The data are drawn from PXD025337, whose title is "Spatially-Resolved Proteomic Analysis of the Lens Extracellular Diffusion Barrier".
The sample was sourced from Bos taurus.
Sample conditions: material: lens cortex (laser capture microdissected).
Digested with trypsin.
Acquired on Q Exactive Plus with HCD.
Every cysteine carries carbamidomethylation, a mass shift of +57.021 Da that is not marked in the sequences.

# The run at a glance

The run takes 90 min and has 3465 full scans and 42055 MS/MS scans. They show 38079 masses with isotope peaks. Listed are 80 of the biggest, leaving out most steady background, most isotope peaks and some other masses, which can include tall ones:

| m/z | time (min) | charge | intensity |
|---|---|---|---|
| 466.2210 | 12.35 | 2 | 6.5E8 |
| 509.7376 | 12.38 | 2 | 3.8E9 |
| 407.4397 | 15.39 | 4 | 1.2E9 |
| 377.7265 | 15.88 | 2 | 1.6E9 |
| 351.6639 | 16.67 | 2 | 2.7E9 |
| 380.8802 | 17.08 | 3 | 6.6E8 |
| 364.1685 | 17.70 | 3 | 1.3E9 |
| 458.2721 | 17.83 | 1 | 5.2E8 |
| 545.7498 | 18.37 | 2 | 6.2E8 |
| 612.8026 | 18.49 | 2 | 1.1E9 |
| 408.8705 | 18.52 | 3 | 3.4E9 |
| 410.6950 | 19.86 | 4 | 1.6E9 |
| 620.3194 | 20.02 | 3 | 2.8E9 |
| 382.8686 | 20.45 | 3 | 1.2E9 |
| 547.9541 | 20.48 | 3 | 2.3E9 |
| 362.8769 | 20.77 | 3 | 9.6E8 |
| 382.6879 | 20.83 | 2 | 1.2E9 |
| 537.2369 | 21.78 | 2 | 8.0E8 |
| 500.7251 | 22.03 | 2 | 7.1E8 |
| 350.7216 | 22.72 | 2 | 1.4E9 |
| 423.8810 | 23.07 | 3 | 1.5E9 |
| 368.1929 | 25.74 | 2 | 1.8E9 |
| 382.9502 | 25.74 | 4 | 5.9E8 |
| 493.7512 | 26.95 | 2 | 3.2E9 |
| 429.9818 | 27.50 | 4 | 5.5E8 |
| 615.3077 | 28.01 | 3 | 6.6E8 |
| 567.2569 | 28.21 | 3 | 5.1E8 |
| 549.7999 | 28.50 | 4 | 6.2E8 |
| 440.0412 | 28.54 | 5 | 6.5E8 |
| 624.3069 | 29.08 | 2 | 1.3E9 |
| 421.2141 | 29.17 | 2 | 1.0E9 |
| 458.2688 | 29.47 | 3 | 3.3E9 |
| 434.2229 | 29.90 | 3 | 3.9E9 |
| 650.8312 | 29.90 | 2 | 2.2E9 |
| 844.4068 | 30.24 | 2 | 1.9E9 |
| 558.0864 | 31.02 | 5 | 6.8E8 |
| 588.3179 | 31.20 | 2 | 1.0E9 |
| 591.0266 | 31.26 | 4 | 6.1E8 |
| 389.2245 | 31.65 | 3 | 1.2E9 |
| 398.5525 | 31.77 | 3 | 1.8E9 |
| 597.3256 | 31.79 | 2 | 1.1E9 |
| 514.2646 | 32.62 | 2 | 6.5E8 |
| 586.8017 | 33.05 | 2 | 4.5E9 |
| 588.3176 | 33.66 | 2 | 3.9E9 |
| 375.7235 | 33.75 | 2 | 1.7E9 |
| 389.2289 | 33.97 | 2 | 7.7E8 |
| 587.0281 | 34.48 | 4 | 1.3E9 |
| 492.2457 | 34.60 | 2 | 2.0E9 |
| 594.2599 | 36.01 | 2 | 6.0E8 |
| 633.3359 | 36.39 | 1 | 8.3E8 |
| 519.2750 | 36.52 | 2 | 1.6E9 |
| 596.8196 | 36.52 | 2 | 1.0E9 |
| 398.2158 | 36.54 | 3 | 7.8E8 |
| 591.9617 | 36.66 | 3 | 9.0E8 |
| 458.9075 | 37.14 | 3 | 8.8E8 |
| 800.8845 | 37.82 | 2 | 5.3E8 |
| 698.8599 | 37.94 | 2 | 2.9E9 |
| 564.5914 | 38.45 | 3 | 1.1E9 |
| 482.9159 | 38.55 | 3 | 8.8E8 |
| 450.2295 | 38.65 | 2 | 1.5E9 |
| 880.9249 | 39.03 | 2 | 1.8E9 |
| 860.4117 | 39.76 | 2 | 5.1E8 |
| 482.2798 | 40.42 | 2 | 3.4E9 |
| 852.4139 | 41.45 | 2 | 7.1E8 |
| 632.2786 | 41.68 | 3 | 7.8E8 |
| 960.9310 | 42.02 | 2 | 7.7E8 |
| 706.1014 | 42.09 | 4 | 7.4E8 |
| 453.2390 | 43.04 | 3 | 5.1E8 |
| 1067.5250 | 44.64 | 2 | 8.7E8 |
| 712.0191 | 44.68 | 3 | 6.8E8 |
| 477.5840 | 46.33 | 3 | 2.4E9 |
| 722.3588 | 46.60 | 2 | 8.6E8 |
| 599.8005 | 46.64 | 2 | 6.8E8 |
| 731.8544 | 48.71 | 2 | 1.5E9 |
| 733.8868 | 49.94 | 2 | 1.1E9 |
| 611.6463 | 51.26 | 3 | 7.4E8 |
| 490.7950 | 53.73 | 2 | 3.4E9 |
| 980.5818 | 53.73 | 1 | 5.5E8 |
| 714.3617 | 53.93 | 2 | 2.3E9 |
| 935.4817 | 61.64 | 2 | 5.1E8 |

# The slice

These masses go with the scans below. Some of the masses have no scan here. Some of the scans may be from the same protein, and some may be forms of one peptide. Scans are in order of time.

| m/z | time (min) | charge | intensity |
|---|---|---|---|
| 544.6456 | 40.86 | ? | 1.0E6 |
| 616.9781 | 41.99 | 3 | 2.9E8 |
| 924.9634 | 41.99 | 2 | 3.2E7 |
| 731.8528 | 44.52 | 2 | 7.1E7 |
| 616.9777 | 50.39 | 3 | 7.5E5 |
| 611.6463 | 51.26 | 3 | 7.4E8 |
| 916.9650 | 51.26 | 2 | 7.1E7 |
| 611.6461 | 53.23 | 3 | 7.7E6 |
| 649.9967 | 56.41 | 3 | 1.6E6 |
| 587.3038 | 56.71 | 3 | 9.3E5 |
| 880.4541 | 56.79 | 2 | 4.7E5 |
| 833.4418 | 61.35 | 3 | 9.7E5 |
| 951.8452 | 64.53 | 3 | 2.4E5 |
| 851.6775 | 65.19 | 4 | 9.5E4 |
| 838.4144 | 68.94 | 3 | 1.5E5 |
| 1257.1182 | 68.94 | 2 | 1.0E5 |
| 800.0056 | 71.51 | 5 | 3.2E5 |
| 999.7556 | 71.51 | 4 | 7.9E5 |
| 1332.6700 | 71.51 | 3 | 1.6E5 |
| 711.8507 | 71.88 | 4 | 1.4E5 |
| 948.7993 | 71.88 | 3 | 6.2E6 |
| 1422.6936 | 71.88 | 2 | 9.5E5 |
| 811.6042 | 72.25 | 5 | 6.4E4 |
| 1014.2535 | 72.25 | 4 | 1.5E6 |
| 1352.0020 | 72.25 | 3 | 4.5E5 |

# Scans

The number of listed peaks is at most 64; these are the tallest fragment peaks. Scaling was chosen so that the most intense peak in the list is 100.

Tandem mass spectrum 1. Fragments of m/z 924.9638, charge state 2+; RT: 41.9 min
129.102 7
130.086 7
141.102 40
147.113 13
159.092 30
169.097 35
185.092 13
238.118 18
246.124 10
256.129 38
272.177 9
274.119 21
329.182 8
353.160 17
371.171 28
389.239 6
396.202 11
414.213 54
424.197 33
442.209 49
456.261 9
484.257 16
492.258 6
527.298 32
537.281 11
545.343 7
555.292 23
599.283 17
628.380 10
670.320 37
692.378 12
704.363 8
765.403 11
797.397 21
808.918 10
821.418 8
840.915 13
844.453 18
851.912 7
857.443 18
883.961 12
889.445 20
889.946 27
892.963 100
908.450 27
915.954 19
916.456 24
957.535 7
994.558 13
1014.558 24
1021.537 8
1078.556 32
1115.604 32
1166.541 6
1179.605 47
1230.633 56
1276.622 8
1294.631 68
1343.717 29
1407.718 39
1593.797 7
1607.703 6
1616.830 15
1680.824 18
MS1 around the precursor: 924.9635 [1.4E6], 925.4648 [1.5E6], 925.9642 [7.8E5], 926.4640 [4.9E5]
Peaks accounted for: 147.113 is y1+; 389.239 is y3+; 545.343 is y4+; 692.378 is y5+; 821.418 is y6+; 908.450 is y7+; 1021.537 is y8+; 1078.556 is y9+; 1179.605 is y10+; 1294.631 is y11+; 1407.718 is y12+; 704.363 is y12++; 1593.797 is y13+; 797.397 is y13++; 1680.824 is y14+; 840.915 is y14++; 889.445 is y15++; 169.097 is b2+; 256.129 is b3+; 442.209 is b4+; 555.292 is b5+; 670.320 is b6+; 851.912 is b15++; 129.102 is y1-H2O+; 130.086 is y1-NH3+; 628.380 is y5-CH4SO+; 844.453 is y7-CH4SO+; 957.535 is y8-CH4SO+; 1014.558 is y9-CH4SO+; 1115.604 is y10-CH4SO+; 1230.633 is y11-CH4SO+; 1276.622 is y11-H2O+; 1343.717 is y12-CH4SO+; 765.403 is y13-CH4SO++; 1616.830 is y14-CH4SO+; 808.918 is y14-CH4SO++; 857.443 is y15-CH4SO++; 238.118 is b3-H2O+; 424.197 is b4-H2O+; 537.281 is b5-H2O+; 141.102 is a2+; 414.213 is a4+; 527.298 is a5+; 892.963 is p-CH4SO++; 915.954 is p-H2O++; 916.456 is p-NH3++; 185.092 is internal PS; 246.124 is internal SW-CO; 274.119 is internal SW; 353.160 is internal PSW-H2O; 371.171 is internal PSW; 484.257 is internal PSWI; 599.283 is internal PSWID; 159.092 is imm. W; 889.946 is y15++ iso1
Match: APSWIDTGLSEM[+15.9949]RLEK (99%)
Protein: Alpha-crystallin B chain (CRYAB, P02510)

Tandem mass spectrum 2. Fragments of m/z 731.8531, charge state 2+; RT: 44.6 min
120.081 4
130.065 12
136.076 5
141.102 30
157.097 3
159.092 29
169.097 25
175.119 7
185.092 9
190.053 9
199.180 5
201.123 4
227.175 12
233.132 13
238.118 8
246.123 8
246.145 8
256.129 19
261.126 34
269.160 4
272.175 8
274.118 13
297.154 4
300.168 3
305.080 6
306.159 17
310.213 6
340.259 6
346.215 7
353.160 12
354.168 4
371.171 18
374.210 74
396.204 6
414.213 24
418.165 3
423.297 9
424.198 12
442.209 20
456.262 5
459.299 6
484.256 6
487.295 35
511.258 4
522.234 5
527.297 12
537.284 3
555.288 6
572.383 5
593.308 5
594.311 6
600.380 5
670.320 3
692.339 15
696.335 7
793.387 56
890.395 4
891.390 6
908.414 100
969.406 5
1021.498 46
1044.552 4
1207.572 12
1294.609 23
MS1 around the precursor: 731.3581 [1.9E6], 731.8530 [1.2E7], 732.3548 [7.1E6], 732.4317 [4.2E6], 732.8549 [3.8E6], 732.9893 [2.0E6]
Relative to scan 1, this peptide measures about 386.22 Da lighter. The peaks in common include that scan's b2+, b3+, b4+, b5+ and b6+. Moved by the same mass: scan 1's y5+ to 306.159 (y2+ here), y7+ to 522.234 (y4+ here), y9+ to 692.339 (y6+ here), y10+ to 793.387 (y7+ here), y11+ to 908.414 (y8+ here).
Peaks accounted for: 175.119 is y1+; 306.159 is y2+; 522.234 is y4+; 692.339 is y6+; 793.387 is y7+; 908.414 is y8+; 1021.498 is y9+; 511.258 is y9++; 1207.572 is y10+; 1294.609 is y11+; 696.335 is y12++; 169.097 is b2+; 256.129 is b3+; 442.209 is b4+; 555.288 is b5+; 670.320 is b6+; 890.395 is y8-H2O+; 891.390 is y8-NH3+; 238.118 is b3-H2O+; 424.198 is b4-H2O+; 537.284 is b5-H2O+; 141.102 is a2+; 414.213 is a4+; 527.297 is a5+; 157.097 is internal PS-CO; 185.092 is internal PS; 201.123 is internal LS; 246.123 is internal SW-CO; 272.175 is internal WI-CO; 274.118 is internal SW; 300.168 is internal WI; 353.160 is internal PSW-H2O; 371.171 is internal PSW; 484.256 is internal PSWI; 159.092 is imm. W
Match: APSWIDTGLSEMR (99%)
Protein: Alpha-crystallin B chain (CRYAB, P02510)

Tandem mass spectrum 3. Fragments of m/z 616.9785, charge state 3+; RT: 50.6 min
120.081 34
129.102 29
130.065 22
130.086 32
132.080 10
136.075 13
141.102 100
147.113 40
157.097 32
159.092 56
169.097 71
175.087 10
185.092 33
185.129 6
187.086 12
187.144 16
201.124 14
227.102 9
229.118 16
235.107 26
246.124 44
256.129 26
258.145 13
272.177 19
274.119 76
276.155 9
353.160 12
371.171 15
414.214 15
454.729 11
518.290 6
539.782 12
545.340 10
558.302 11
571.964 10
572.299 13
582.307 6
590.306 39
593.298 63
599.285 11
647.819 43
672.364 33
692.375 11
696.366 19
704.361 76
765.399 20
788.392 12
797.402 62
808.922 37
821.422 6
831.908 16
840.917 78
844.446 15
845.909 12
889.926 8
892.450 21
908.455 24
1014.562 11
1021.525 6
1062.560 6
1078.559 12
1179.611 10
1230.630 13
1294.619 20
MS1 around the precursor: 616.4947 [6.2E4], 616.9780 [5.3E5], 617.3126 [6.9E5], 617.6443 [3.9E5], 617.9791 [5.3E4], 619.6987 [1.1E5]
The same neutral mass as scan 1, at another charge, but 9 min later. Shared peaks include that scan's y5+, y6+, y7+, y9+, y10+, y12++, y13++ and y14++.
Peaks accounted for: 147.113 is y1+; 276.155 is y2+; 545.340 is y4+; 692.375 is y5+; 821.422 is y6+; 908.455 is y7+; 454.729 is y7++; 1078.559 is y9+; 539.782 is y9++; 1179.611 is y10+; 590.306 is y10++; 647.819 is y11++; 704.361 is y12++; 797.402 is y13++; 840.917 is y14++; 593.298 is y15+++; 169.097 is b2+; 256.129 is b3+; 129.102 is y1-H2O+; 130.086 is y1-NH3+; 258.145 is y2-H2O+; 1014.562 is y9-CH4SO+; 1230.630 is y11-CH4SO+; 672.364 is y12-CH4SO++; 765.399 is y13-CH4SO++; 788.392 is y13-H2O++; 808.922 is y14-CH4SO++; 831.908 is y14-H2O++; 141.102 is a2+; 157.097 is internal PS-CO; 185.092 is internal PS; 201.124 is internal LS; 229.118 is internal ID; 246.124 is internal SW-CO; 274.119 is internal SW; 353.160 is internal PSW-H2O; 371.171 is internal PSW; 599.285 is internal PSWID; 159.092 is imm. W
Match: APSWIDTGLSEM[+15.9949]RLEK (99%)
Protein: Alpha-crystallin B chain (CRYAB, P02510)

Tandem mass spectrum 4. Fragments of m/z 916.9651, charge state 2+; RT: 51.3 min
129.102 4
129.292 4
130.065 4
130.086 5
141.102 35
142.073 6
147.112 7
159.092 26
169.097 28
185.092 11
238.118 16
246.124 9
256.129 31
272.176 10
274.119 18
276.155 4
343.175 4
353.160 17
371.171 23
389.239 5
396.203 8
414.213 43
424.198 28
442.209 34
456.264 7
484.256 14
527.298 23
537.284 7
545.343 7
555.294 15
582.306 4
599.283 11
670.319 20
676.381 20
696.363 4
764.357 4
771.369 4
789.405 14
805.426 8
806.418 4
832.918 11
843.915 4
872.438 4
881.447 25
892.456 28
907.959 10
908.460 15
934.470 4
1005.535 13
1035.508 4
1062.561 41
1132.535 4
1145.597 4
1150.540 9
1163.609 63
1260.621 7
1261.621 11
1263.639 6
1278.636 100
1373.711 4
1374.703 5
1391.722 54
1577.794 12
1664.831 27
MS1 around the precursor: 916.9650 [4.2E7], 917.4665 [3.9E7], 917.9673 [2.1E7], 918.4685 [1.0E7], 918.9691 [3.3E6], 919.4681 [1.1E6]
Relative to scan 1, the neutral mass is about 16.00 Da lighter. The peaks in common include that scan's b2+, b3+, b4+, b5+, b6+, y1+, y3+ and y4+. Shifted by that mass, divided by the ion's charge: that scan's b15++ to 843.915, y5+ to 676.381, y6+ to 805.426, y7+ to 892.456, y8+ to 1005.535.
Peaks accounted for: 147.112 is y1+; 276.155 is y2+; 389.239 is y3+; 545.343 is y4+; 676.381 is y5+; 805.426 is y6+; 892.456 is y7+; 1005.535 is y8+; 1062.561 is y9+; 1163.609 is y10+; 582.306 is y10++; 1278.636 is y11+; 1391.722 is y12+; 696.363 is y12++; 1577.794 is y13+; 789.405 is y13++; 1664.831 is y14+; 832.918 is y14++; 881.447 is y15++; 169.097 is b2+; 256.129 is b3+; 442.209 is b4+; 555.294 is b5+; 670.319 is b6+; 771.369 is b7+; 843.915 is b15++; 129.102 is y1-H2O+; 130.086 is y1-NH3+; 1145.597 is y10-H2O+; 1260.621 is y11-H2O+; 1261.621 is y11-NH3+; 1373.711 is y12-H2O+; 1374.703 is y12-NH3+; 872.438 is y15-H2O++; 238.118 is b3-H2O+; 424.198 is b4-H2O+; 537.284 is b5-H2O+; 141.102 is a2+; 414.213 is a4+; 527.298 is a5+; 907.959 is p-H2O++; 185.092 is internal PS; 246.124 is internal SW-CO; 274.119 is internal SW; 353.160 is internal PSW-H2O; 371.171 is internal PSW; 484.256 is internal PSWI; 599.283 is internal PSWID; 159.092 is imm. W; 908.460 is p-H2O++ iso1
Match: APSWIDTGLSEMRLEK (99%)
Protein: Alpha-crystallin B chain (CRYAB, P02510)

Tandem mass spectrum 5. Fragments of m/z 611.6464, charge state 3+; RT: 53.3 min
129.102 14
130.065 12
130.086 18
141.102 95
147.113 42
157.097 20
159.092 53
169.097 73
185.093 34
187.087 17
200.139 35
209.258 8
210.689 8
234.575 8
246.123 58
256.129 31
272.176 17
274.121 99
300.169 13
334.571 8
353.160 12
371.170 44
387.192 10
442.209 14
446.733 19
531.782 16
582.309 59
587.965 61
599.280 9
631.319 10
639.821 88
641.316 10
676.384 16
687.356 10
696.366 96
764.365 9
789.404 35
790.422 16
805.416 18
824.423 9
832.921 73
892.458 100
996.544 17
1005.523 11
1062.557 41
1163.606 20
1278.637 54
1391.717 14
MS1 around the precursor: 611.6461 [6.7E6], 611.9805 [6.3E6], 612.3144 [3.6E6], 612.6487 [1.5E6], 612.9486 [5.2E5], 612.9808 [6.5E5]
Same neutral mass as scan 4, in a different charge state, but 2 min later. Shared peaks include that scan's y9+, y10+, y10++, y11+, y12+, y12++, y13++ and y14++.
Peaks accounted for: 147.113 is y1+; 676.384 is y5+; 805.416 is y6+; 892.458 is y7+; 446.733 is y7++; 1005.523 is y8+; 1062.557 is y9+; 531.782 is y9++; 1163.606 is y10+; 582.309 is y10++; 1278.637 is y11+; 639.821 is y11++; 1391.717 is y12+; 696.366 is y12++; 789.404 is y13++; 832.921 is y14++; 587.965 is y15+++; 169.097 is b2+; 256.129 is b3+; 442.209 is b4+; 129.102 is y1-H2O+; 130.086 is y1-NH3+; 631.319 is y11-NH3++; 687.356 is y12-H2O++; 141.102 is a2+; 157.097 is internal PS-CO; 185.093 is internal PS; 246.123 is internal SW-CO; 272.176 is internal WI-CO; 274.121 is internal SW; 300.169 is internal WI; 353.160 is internal PSW-H2O; 371.170 is internal PSW; 599.280 is internal PSWID; 159.092 is imm. W
Match: APSWIDTGLSEMRLEK (99%)
Protein: Alpha-crystallin B chain (CRYAB, P02510)

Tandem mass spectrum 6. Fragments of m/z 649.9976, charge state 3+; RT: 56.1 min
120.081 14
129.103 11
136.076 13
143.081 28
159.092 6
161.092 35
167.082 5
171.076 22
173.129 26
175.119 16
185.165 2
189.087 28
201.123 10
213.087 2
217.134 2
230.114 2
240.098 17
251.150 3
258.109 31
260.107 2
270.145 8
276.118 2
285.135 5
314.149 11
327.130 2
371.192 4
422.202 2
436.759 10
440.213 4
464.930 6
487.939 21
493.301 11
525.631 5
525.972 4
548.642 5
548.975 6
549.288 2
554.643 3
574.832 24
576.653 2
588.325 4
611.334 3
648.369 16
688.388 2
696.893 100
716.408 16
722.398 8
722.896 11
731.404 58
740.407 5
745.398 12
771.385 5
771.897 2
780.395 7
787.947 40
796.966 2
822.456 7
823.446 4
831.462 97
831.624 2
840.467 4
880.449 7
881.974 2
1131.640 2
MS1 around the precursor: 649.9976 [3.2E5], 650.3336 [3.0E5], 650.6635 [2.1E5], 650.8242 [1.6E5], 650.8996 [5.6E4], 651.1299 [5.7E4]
Peaks accounted for: 175.119 is y1+; 716.408 is y6+; 436.759 is y7++; 493.301 is y8++; 574.832 is y9++; 648.369 is y10++; 696.893 is y11++; 780.395 is y12++; 880.449 is y14++; 189.087 is b2+; 276.118 is b3+; 1131.640 is y9-NH3+; 731.404 is y12-H3PO4++; 771.385 is y12-H2O++; 787.947 is y13-H3PO4++; 831.462 is y14-H3PO4++; 171.076 is b2-H2O+; 258.109 is b3-H2O+; 371.192 is b4-H2O+; 161.092 is a2+; 173.129 is internal SL-CO; 201.123 is internal SL; 120.081 is imm. F; 136.076 is imm. Y
Match: STSLS[+79.9663]PFYLRPPSFLR (99%)
Protein: Alpha-crystallin B chain (CRYAB, P02510)

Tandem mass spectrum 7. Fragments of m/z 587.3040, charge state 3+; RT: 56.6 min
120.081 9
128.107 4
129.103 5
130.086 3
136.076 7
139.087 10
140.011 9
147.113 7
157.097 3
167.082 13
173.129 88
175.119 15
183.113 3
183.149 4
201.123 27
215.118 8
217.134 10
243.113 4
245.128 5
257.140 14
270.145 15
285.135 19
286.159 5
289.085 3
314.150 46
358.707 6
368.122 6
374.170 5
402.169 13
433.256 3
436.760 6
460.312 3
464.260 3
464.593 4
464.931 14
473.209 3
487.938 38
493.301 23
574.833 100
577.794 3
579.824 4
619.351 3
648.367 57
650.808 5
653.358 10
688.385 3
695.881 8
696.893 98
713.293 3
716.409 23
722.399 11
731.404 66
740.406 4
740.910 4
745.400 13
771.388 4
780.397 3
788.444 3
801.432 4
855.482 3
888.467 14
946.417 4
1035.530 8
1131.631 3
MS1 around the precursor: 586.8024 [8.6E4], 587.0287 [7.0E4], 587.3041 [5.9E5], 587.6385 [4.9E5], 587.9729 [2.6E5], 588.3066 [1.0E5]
Compared with scan 6, the neutral mass is about 188.08 Da lighter. The peaks in common include that scan's y1+, y6+, y7++, y8++, y9++, y10++, y11++ and y12++.
Peaks accounted for: 175.119 is y1+; 619.351 is y5+; 716.409 is y6+; 358.707 is y6++; 436.760 is y7++; 493.301 is y8++; 574.833 is y9++; 648.367 is y10++; 696.893 is y11++; 464.931 is y11+++; 780.397 is y12++; 201.123 is b2+; 368.122 is b3+; 855.482 is y7-NH3+; 1131.631 is y9-NH3+; 688.385 is y11-NH3++; 731.404 is y12-H3PO4++; 771.388 is y12-H2O++; 183.113 is b2-H2O+; 270.145 is b3-H3PO4+; 173.129 is a2+; 217.134 is internal PF-CO; 245.128 is internal PF; 433.256 is internal YLR; 120.081 is imm. F; 136.076 is imm. Y
Match: SLS[+79.9663]PFYLRPPSFLR (99%)
Protein: Alpha-crystallin B chain (CRYAB, P02510)

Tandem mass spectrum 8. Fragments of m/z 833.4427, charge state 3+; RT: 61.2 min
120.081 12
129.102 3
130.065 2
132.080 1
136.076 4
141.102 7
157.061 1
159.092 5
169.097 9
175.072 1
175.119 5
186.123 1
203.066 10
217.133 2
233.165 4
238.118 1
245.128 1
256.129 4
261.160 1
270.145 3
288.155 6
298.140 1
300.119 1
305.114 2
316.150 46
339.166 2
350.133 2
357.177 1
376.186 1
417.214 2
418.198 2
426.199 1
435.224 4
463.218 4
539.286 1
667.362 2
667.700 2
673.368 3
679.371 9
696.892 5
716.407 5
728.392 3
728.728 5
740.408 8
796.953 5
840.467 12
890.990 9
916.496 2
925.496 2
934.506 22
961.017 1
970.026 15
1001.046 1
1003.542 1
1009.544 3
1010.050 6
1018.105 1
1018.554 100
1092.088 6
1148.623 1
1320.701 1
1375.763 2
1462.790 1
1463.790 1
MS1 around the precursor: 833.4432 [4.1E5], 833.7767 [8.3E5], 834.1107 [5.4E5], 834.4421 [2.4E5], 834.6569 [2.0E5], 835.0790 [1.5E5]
Relative to scan 6, the neutral mass is about 550.34 Da heavier. Recurring here: that scan's y1+, y6+ and y11++.
Peaks accounted for: 175.119 is y1+; 716.407 is y6+; 696.892 is y11++; 740.408 is y12++; 796.953 is y13++; 840.467 is y14++; 890.990 is y15++; 934.506 is y16++; 970.026 is y17++; 1018.554 is y18++; 1092.088 is y19++; 728.392 is y19+++; 1148.623 is y20++; 203.066 is b2+; 316.150 is b3+; 463.218 is b4+; 1375.763 is y11-NH3+; 1462.790 is y12-NH3+; 925.496 is y16-H2O++; 961.017 is y17-H2O++; 1009.544 is y18-H2O++; 298.140 is b3-H2O+; 175.072 is a2+; 288.155 is a3+; 435.224 is a4+; 141.102 is internal PA-CO; 169.097 is internal PA; 217.133 is internal FP-CO; 233.165 is internal LF-CO; 238.118 is internal PAS-H2O; 245.128 is internal FP; 256.129 is internal PAS; 261.160 is internal LF; 357.177 is internal PAST; 376.186 is internal DLF; 120.081 is imm. F; 136.076 is imm. Y; 728.728 is y19+++ iso1; 1010.050 is y18-H2O++ iso1; 1463.790 is y12-NH3+ iso1
Match: SDLFPASTSLSPFYLRPPSFLR (99%)
Protein: Alpha-crystallin B chain (CRYAB, P02510)

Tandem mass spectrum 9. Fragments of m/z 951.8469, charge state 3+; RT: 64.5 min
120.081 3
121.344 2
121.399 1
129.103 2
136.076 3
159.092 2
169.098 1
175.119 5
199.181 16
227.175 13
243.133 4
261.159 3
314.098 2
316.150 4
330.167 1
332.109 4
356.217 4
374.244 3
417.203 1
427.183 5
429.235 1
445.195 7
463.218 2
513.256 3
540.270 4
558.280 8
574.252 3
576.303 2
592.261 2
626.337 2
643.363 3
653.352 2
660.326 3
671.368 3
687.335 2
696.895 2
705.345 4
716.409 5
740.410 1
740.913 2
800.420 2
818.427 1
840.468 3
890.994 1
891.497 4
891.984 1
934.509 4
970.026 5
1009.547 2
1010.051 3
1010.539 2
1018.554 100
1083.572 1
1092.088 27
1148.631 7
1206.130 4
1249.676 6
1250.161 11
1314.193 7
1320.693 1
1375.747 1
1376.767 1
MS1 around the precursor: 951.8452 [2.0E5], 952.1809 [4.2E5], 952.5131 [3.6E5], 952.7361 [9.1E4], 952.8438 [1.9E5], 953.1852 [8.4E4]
Compared with scan 8, this peptide measures about 355.21 Da heavier. Recurring here: that scan's y12++, y14++, y15++, y16++, y17++, y18++, y19++ and y20++. Moved by the same mass: that scan's b2+ to 558.280 (b5+ here), b3+ to 671.368 (b6+ here), b4+ to 818.427 (b7+ here).
Peaks accounted for: 175.119 is y1+; 716.409 is y6+; 696.895 is y11++; 740.410 is y12++; 840.468 is y14++; 890.994 is y15++; 934.509 is y16++; 970.026 is y17++; 1018.554 is y18++; 1092.088 is y19++; 1148.631 is y20++; 1314.193 is y23++; 227.175 is b2+; 356.217 is b3+; 558.280 is b5+; 671.368 is b6+; 818.427 is b7+; 1375.747 is y11-NH3+; 1009.547 is y18-H2O++; 1010.051 is y18-NH3++; 1083.572 is y19-NH3++; 540.270 is b5-H2O+; 653.352 is b6-H2O+; 800.420 is b7-H2O+; 199.181 is a2+; 643.363 is a6+; 169.098 is internal PA; 243.133 is internal LE; 261.159 is internal LF; 314.098 is internal ESD-H2O; 316.150 is internal SDL; 330.167 is internal LES; 332.109 is internal ESD; 445.195 is internal LESD; 463.218 is internal SDLF; 120.081 is imm. F; 136.076 is imm. Y
Match: LLESDLFPASTSLSPFYLRPPSFLR (99%)
Protein: Alpha-crystallin B chain (CRYAB, P02510)

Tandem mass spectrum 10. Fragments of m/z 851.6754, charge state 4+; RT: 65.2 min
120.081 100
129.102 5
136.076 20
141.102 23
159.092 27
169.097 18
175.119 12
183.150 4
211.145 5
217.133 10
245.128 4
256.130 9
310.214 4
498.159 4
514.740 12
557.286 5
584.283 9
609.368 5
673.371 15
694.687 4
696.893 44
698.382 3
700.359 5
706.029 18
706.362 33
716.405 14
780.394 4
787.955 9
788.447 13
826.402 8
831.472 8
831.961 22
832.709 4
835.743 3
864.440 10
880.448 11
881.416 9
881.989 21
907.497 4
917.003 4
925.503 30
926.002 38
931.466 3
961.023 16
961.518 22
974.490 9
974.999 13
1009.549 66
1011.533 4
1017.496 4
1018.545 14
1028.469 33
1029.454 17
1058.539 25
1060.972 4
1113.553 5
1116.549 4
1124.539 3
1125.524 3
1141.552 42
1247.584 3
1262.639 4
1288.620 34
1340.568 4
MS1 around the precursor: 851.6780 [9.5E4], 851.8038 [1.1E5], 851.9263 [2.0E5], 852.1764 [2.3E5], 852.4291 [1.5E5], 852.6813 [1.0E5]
Relative to scan 6, the neutral mass is about 1455.70 Da heavier. Recurring here: scan 6's y1+, y6+, y11++, y12++ and y14++.
Peaks accounted for: 175.119 is y1+; 716.405 is y6+; 696.893 is y11++; 780.394 is y12++; 880.448 is y14++; 974.490 is y16++; 1058.539 is y18++; 706.029 is y18+++; 584.283 is b5+; 826.402 is b7+; 1028.469 is b9+; 514.740 is b9++; 1141.552 is b10+; 1288.620 is b11+; 787.955 is y13-H3PO4++; 881.989 is y15-H3PO4++; 925.503 is y16-H3PO4++; 961.023 is y17-H3PO4++; 1009.549 is y18-H3PO4++; 1113.553 is a10+; 141.102 is internal PA-CO; 169.097 is internal PA; 217.133 is internal FP-CO; 245.128 is internal FP; 256.130 is internal PAS; 120.081 is imm. F; 136.076 is imm. Y; 706.362 is y18+++ iso1; 926.002 is y16-H3PO4++ iso1; 961.518 is y17-H3PO4++ iso1; 974.999 is y16++ iso1
Match: FGEHLLESDLFPASTSLS[+79.9663]PFYLRPPSFLR (98%)
Protein: Alpha-crystallin B chain (CRYAB, P02510)

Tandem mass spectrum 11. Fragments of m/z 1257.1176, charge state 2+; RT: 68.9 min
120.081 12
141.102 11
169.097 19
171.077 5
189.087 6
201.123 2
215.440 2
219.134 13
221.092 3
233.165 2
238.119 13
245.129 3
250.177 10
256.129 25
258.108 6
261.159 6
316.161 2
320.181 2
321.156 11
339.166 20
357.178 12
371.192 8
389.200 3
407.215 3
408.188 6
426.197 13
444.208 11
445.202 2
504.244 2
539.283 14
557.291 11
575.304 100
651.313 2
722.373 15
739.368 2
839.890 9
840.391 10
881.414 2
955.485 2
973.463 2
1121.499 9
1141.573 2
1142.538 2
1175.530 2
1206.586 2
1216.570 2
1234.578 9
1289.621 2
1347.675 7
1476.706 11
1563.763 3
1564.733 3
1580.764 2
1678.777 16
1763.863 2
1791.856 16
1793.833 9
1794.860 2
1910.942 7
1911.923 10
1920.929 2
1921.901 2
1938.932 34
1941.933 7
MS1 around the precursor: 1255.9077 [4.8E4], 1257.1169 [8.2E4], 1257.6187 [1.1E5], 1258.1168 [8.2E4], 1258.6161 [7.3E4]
Peaks accounted for: 219.134 is y2+; 320.181 is y3+; 407.215 is y4+; 575.304 is y6+; 722.373 is y7+; 261.159 is b2+; 504.244 is b4+; 651.313 is b5+; 1121.499 is b9+; 1234.578 is b10+; 1347.675 is b11+; 1476.706 is b12+; 1563.763 is b13+; 1678.777 is b14+; 839.890 is b14++; 1791.856 is b15+; 1938.932 is b16+; 201.123 is y2-H2O+; 389.200 is y4-H2O+; 557.291 is y6-H2O+; 1216.570 is b10-H2O+; 1920.929 is b16-H2O+; 1921.901 is b16-NH3+; 233.165 is a2+; 1206.586 is a10+; 1763.863 is a15+; 1910.942 is a16+; 141.102 is internal PA-CO; 169.097 is internal PA; 171.077 is internal ST-H2O; 189.087 is internal ST; 238.119 is internal PAS-H2O; 245.129 is internal FP; 256.129 is internal PAS; 357.178 is internal PAST; 444.208 is internal PASTS; 120.081 is imm. F; 840.391 is b14++ iso1
Match: LFDQFFGEHLLESDLFPASTSL (99%)
Protein: Alpha-crystallin B chain (CRYAB, P02510)

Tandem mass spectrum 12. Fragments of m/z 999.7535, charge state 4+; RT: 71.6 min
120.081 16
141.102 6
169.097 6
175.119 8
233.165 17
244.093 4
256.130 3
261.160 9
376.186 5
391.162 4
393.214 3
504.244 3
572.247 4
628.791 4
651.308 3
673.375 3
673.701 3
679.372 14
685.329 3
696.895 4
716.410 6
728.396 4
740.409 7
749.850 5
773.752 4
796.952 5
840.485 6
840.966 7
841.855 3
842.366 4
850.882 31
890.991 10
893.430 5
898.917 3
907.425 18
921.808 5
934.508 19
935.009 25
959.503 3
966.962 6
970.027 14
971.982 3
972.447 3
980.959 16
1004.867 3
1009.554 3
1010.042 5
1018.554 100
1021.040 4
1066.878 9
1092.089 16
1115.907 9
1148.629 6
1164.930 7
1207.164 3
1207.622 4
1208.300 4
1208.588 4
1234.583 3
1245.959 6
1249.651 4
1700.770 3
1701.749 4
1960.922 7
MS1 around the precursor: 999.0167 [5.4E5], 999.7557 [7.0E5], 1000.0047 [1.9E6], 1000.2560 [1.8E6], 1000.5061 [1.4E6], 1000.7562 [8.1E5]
Relative to scan 9, the neutral mass is about 1142.47 Da heavier. The peaks in common include scan 9's y11++, y12++, y15++, y16++, y17++, y18++, y19++ and y20++. Moved by the same mass: that scan's b5+ to 1700.770 (b14+ here), b7+ to 1960.922 (b16+ here).
Peaks accounted for: 175.119 is y1+; 716.410 is y6+; 696.895 is y11++; 740.409 is y12++; 796.952 is y13++; 890.991 is y15++; 934.508 is y16++; 970.027 is y17++; 1018.554 is y18++; 679.372 is y18+++; 1092.089 is y19++; 728.396 is y19+++; 1148.629 is y20++; 1249.651 is y22++; 1066.878 is y28+++; 1115.907 is y29+++; 1164.930 is y30+++; 1207.622 is y31+++; 1245.959 is y32+++; 261.160 is b2+; 376.186 is b3+; 504.244 is b4+; 651.308 is b5+; 572.247 is b9++; 628.791 is b10++; 685.329 is b11++; 749.850 is b12++; 1700.770 is b14+; 850.882 is b14++; 907.425 is b15++; 1960.922 is b16+; 980.959 is b16++; 1009.554 is y18-H2O++; 1010.042 is y18-NH3++; 842.366 is b14-NH3++; 898.917 is b15-NH3++; 972.447 is b16-NH3++; 233.165 is a2+; 141.102 is internal PA-CO; 169.097 is internal PA; 244.093 is internal DQ; 256.130 is internal PAS; 391.162 is internal FDQ; 120.081 is imm. F; 935.009 is y16++ iso1
Match: LFDQFFGEHLLESDLFPASTSLSPFYLRPPSFLR + a sodium ion in place of a proton (+21.982 Da) (site open) (90%)
Protein: Alpha-crystallin B chain (CRYAB, P02510)

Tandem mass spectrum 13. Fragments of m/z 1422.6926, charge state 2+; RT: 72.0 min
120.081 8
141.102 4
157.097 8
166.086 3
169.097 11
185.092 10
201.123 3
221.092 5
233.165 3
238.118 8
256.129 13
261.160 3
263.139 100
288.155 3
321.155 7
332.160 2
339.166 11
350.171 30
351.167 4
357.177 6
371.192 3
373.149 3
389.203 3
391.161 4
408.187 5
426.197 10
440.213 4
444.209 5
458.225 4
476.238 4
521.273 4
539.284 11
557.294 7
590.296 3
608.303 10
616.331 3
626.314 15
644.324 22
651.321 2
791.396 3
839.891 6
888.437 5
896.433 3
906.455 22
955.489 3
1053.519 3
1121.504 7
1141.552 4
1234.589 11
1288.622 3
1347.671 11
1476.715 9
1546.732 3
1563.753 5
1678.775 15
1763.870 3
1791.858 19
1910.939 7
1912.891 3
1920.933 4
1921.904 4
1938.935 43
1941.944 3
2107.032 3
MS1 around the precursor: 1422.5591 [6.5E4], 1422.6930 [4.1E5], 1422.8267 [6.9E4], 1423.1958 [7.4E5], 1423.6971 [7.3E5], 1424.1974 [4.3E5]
Compared with scan 11, the neutral mass is about 331.15 Da heavier. Recurring here: scan 11's b10+, b11+, b12+, b13+, b14+, b14++, b15+ and b16+. Shifted by that mass: scan 11's y6+ to 906.455 (y9+ here), y7+ to 1053.519 (y10+ here).
Peaks accounted for: 166.086 is y1+; 263.139 is y2+; 350.171 is y3+; 906.455 is y9+; 1053.519 is y10+; 261.160 is b2+; 1121.504 is b9+; 1234.589 is b10+; 1347.671 is b11+; 1476.715 is b12+; 1563.753 is b13+; 1678.775 is b14+; 839.891 is b14++; 1791.858 is b15+; 896.433 is b15++; 1938.935 is b16+; 2107.032 is b18+; 332.160 is y3-H2O+; 791.396 is y8-H2O+; 1546.732 is b13-NH3+; 1921.904 is b16-NH3+; 233.165 is a2+; 1763.870 is a15+; 1910.939 is a16+; 141.102 is internal PA-CO; 157.097 is internal SP-CO; 169.097 is internal PA; 185.092 is internal SP; 201.123 is internal SL; 238.118 is internal PAS-H2O; 256.129 is internal PAS; 288.155 is internal SLS; 357.177 is internal PAST; 389.203 is internal STSL; 391.161 is internal FDQ; 444.209 is internal PASTS; 557.294 is internal PASTSL; 120.081 is imm. F
Match: LFDQFFGEHLLESDLFPASTSLSPF (99%)
Protein: Alpha-crystallin B chain (CRYAB, P02510)

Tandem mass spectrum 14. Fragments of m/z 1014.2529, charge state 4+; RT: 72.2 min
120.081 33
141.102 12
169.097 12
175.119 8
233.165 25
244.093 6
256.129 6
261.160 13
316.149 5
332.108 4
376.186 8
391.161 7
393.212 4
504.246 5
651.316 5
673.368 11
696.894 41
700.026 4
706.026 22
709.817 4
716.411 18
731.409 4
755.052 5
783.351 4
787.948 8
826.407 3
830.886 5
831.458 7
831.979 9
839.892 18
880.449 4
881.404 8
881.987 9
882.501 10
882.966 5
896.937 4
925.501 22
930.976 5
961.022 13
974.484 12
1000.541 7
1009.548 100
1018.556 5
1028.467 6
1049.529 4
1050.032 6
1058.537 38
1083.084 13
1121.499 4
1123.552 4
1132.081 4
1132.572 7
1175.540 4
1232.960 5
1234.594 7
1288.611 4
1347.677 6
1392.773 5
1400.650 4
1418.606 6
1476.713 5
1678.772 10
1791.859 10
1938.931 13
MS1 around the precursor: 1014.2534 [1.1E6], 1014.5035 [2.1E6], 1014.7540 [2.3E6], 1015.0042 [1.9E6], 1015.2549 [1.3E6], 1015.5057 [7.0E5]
Compared with scan 10, this peptide measures about 650.31 Da heavier. Recurring here: that scan's y1+, y6+, y11++, y14++, y16++, y18++ and y18+++. Shifted by that mass, divided by the ion's charge: that scan's b5+ to 1234.594 (b10+ here), b7+ to 1476.713 (b12+ here), b9+ to 1678.772 (b14+ here), b9++ to 839.892 (b14++ here), b10+ to 1791.859 (b15+ here).
Peaks accounted for: 175.119 is y1+; 716.411 is y6+; 1392.773 is y11+; 696.894 is y11++; 880.449 is y14++; 930.976 is y15++; 974.484 is y16++; 1058.537 is y18++; 706.026 is y18+++; 1132.081 is y19++; 755.052 is y19+++; 261.160 is b2+; 376.186 is b3+; 504.246 is b4+; 651.316 is b5+; 1121.499 is b9+; 1234.594 is b10+; 1347.677 is b11+; 1476.713 is b12+; 1678.772 is b14+; 839.892 is b14++; 1791.859 is b15+; 1938.931 is b16+; 731.409 is y12-H3PO4++; 787.948 is y13-H3PO4++; 831.458 is y14-H3PO4++; 881.987 is y15-H3PO4++; 925.501 is y16-H3PO4++; 961.022 is y17-H3PO4++; 1009.548 is y18-H3PO4++; 1049.529 is y18-H2O++; 1050.032 is y18-NH3++; 1083.084 is y19-H3PO4++; 1123.552 is y19-NH3++; 830.886 is b14-H2O++; 233.165 is a2+; 141.102 is internal PA-CO; 169.097 is internal PA; 244.093 is internal DQ; 256.129 is internal PAS; 316.149 is internal SDL; 332.108 is internal ESD; 391.161 is internal FDQ; 120.081 is imm. F
Match: LFDQFFGEHLLESDLFPASTSLS[+79.9663]PFYLRPPSFLR (98%)
Protein: Alpha-crystallin B chain (CRYAB, P02510)

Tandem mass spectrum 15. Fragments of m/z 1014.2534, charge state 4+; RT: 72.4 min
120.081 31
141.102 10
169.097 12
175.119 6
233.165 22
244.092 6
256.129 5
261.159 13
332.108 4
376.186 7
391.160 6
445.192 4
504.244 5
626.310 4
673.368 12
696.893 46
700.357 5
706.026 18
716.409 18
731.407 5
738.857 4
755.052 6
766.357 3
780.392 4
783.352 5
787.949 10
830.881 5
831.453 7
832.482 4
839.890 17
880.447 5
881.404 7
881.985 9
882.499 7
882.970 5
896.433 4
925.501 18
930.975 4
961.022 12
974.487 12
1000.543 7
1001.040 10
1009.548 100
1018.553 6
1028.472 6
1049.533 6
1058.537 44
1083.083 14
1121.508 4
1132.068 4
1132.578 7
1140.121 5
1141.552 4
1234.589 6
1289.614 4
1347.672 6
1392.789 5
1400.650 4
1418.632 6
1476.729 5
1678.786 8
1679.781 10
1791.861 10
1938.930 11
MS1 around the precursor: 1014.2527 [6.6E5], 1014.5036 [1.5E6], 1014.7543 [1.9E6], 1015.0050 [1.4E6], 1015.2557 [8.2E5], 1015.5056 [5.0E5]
Same precursor as scan 14 and at about the same time. The peaks in common include that scan's y11++, y14++, y15++, y16++, y18++, y18+++, y19++ and y19+++.
Peaks accounted for: 175.119 is y1+; 716.409 is y6+; 1392.789 is y11+; 696.893 is y11++; 780.392 is y12++; 880.447 is y14++; 930.975 is y15++; 974.487 is y16++; 1058.537 is y18++; 706.026 is y18+++; 1132.068 is y19++; 755.052 is y19+++; 261.159 is b2+; 376.186 is b3+; 504.244 is b4+; 1121.508 is b9+; 1234.589 is b10+; 1347.672 is b11+; 1476.729 is b12+; 738.857 is b12++; 1678.786 is b14+; 839.890 is b14++; 1791.861 is b15+; 896.433 is b15++; 1938.930 is b16+; 731.407 is y12-H3PO4++; 787.949 is y13-H3PO4++; 831.453 is y14-H3PO4++; 881.985 is y15-H3PO4++; 925.501 is y16-H3PO4++; 961.022 is y17-H3PO4++; 1009.548 is y18-H3PO4++; 1049.533 is y18-H2O++; 1083.083 is y19-H3PO4++; 830.881 is b14-H2O++; 233.165 is a2+; 141.102 is internal PA-CO; 169.097 is internal PA; 244.092 is internal DQ; 256.129 is internal PAS; 332.108 is internal ESD; 391.160 is internal FDQ; 445.192 is internal LESD; 120.081 is imm. F; 1132.578 is y19++ iso1; 1679.781 is b14+ iso1
Match: LFDQFFGEHLLESDLFPASTSLS[+79.9663]PFYLRPPSFLR (99%)
Protein: Alpha-crystallin B chain (CRYAB, P02510)

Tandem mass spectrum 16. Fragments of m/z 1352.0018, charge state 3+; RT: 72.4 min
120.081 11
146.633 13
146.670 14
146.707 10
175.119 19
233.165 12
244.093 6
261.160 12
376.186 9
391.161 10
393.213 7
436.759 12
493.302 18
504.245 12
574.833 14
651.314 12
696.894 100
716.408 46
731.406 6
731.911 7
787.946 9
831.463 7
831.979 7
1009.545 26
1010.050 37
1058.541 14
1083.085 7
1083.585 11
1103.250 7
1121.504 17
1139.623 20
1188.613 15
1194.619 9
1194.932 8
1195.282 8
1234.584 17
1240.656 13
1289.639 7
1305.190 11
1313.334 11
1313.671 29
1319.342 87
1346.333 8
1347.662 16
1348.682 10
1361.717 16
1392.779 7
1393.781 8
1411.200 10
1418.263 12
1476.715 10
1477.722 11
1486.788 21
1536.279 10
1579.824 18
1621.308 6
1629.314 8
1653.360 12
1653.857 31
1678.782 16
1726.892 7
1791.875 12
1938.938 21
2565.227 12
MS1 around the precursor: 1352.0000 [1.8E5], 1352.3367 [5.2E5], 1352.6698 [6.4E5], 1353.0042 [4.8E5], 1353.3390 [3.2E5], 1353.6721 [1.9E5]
The same neutral mass as scan 15, at another charge and at about the same time. Recurring here: that scan's b12+, b14+, b16+, y1+, y6+, y11+, y11++ and y18++.
Peaks accounted for: 175.119 is y1+; 716.408 is y6+; 436.759 is y7++; 493.302 is y8++; 574.833 is y9++; 1392.779 is y11+; 696.894 is y11++; 1058.541 is y18++; 1188.613 is y20++; 1289.639 is y22++; 261.160 is b2+; 376.186 is b3+; 504.245 is b4+; 651.314 is b5+; 1121.504 is b9+; 1234.584 is b10+; 1347.662 is b11+; 1476.715 is b12+; 1678.782 is b14+; 1938.938 is b16+; 731.406 is y12-H3PO4++; 787.946 is y13-H3PO4++; 831.463 is y14-H3PO4++; 1009.545 is y18-H3PO4++; 1083.085 is y19-H3PO4++; 1139.623 is y20-H3PO4++; 1240.656 is y22-H3PO4++; 1361.717 is y24-H3PO4++; 1418.263 is y25-H3PO4++; 1486.788 is y26-H3PO4++; 1579.824 is y28-H3PO4++; 1653.360 is y29-H3PO4++; 1726.892 is y30-H3PO4++; 233.165 is a2+; 1319.342 is p-H3PO4+++; 1346.333 is p-NH3+++; 244.093 is internal DQ; 391.161 is internal FDQ; 120.081 is imm. F; 731.911 is y12-H3PO4++ iso1; 1010.050 is y18-H3PO4++ iso1; 1083.585 is y19-H3PO4++ iso1; 1393.781 is y11+ iso1; 1477.722 is b12+ iso1; 1653.857 is y29-H3PO4++ iso1
Match: LFDQFFGEHLLESDLFPASTSLS[+79.9663]PFYLRPPSFLR (99%)
Protein: Alpha-crystallin B chain (CRYAB, P02510)

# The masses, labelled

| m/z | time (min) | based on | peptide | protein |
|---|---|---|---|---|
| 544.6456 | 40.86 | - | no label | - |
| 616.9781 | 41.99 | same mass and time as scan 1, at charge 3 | APSWIDTGLSEM[+15.9949]RLEK | CRYAB |
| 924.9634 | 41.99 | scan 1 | APSWIDTGLSEM[+15.9949]RLEK | CRYAB |
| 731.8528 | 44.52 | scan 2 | APSWIDTGLSEMR | CRYAB |
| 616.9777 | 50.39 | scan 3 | APSWIDTGLSEM[+15.9949]RLEK | CRYAB |
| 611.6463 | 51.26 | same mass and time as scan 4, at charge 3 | APSWIDTGLSEMRLEK | CRYAB |
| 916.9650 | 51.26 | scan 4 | APSWIDTGLSEMRLEK | CRYAB |
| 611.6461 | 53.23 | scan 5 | APSWIDTGLSEMRLEK | CRYAB |
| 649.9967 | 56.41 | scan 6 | STSLS[+79.9663]PFYLRPPSFLR | CRYAB |
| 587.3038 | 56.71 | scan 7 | SLS[+79.9663]PFYLRPPSFLR | CRYAB |
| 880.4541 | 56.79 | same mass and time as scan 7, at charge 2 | SLS[+79.9663]PFYLRPPSFLR | CRYAB |
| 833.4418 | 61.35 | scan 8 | SDLFPASTSLSPFYLRPPSFLR | CRYAB |
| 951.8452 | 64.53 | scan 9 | LLESDLFPASTSLSPFYLRPPSFLR | CRYAB |
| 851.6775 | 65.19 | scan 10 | FGEHLLESDLFPASTSLS[+79.9663]PFYLRPPSFLR | CRYAB |
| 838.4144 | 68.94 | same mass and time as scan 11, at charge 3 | LFDQFFGEHLLESDLFPASTSL | CRYAB |
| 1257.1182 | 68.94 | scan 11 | LFDQFFGEHLLESDLFPASTSL | CRYAB |
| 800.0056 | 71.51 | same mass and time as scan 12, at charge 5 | LFDQFFGEHLLESDLFPASTSLSPFYLRPPSFLR + a sodium ion in place of a proton (+21.982 Da) (site open) | CRYAB |
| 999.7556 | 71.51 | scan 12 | LFDQFFGEHLLESDLFPASTSLSPFYLRPPSFLR and a sodium ion in place of a proton (+21.982 Da), position not fixed by the fragments | CRYAB |
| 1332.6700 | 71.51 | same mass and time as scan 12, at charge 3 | LFDQFFGEHLLESDLFPASTSLSPFYLRPPSFLR, carrying a sodium ion in place of a proton (+21.982 Da) at an undetermined site | CRYAB |
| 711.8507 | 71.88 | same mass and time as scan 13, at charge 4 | LFDQFFGEHLLESDLFPASTSLSPF | CRYAB |
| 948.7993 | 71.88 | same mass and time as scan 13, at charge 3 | LFDQFFGEHLLESDLFPASTSLSPF | CRYAB |
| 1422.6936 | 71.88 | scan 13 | LFDQFFGEHLLESDLFPASTSLSPF | CRYAB |
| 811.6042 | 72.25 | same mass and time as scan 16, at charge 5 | LFDQFFGEHLLESDLFPASTSLS[+79.9663]PFYLRPPSFLR | CRYAB |
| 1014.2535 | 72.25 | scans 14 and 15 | LFDQFFGEHLLESDLFPASTSLS[+79.9663]PFYLRPPSFLR | CRYAB |
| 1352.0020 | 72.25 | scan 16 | LFDQFFGEHLLESDLFPASTSLS[+79.9663]PFYLRPPSFLR | CRYAB |

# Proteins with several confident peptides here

- Scans 1, 2, 3, 4, 5, 6, 7, 8, 9, 10, 11, 12, 13, 14, 15 and 16: 10 peptides of Alpha-crystallin B chain (CRYAB, P02510). These scans cover residues 23-72 of its 175 residues.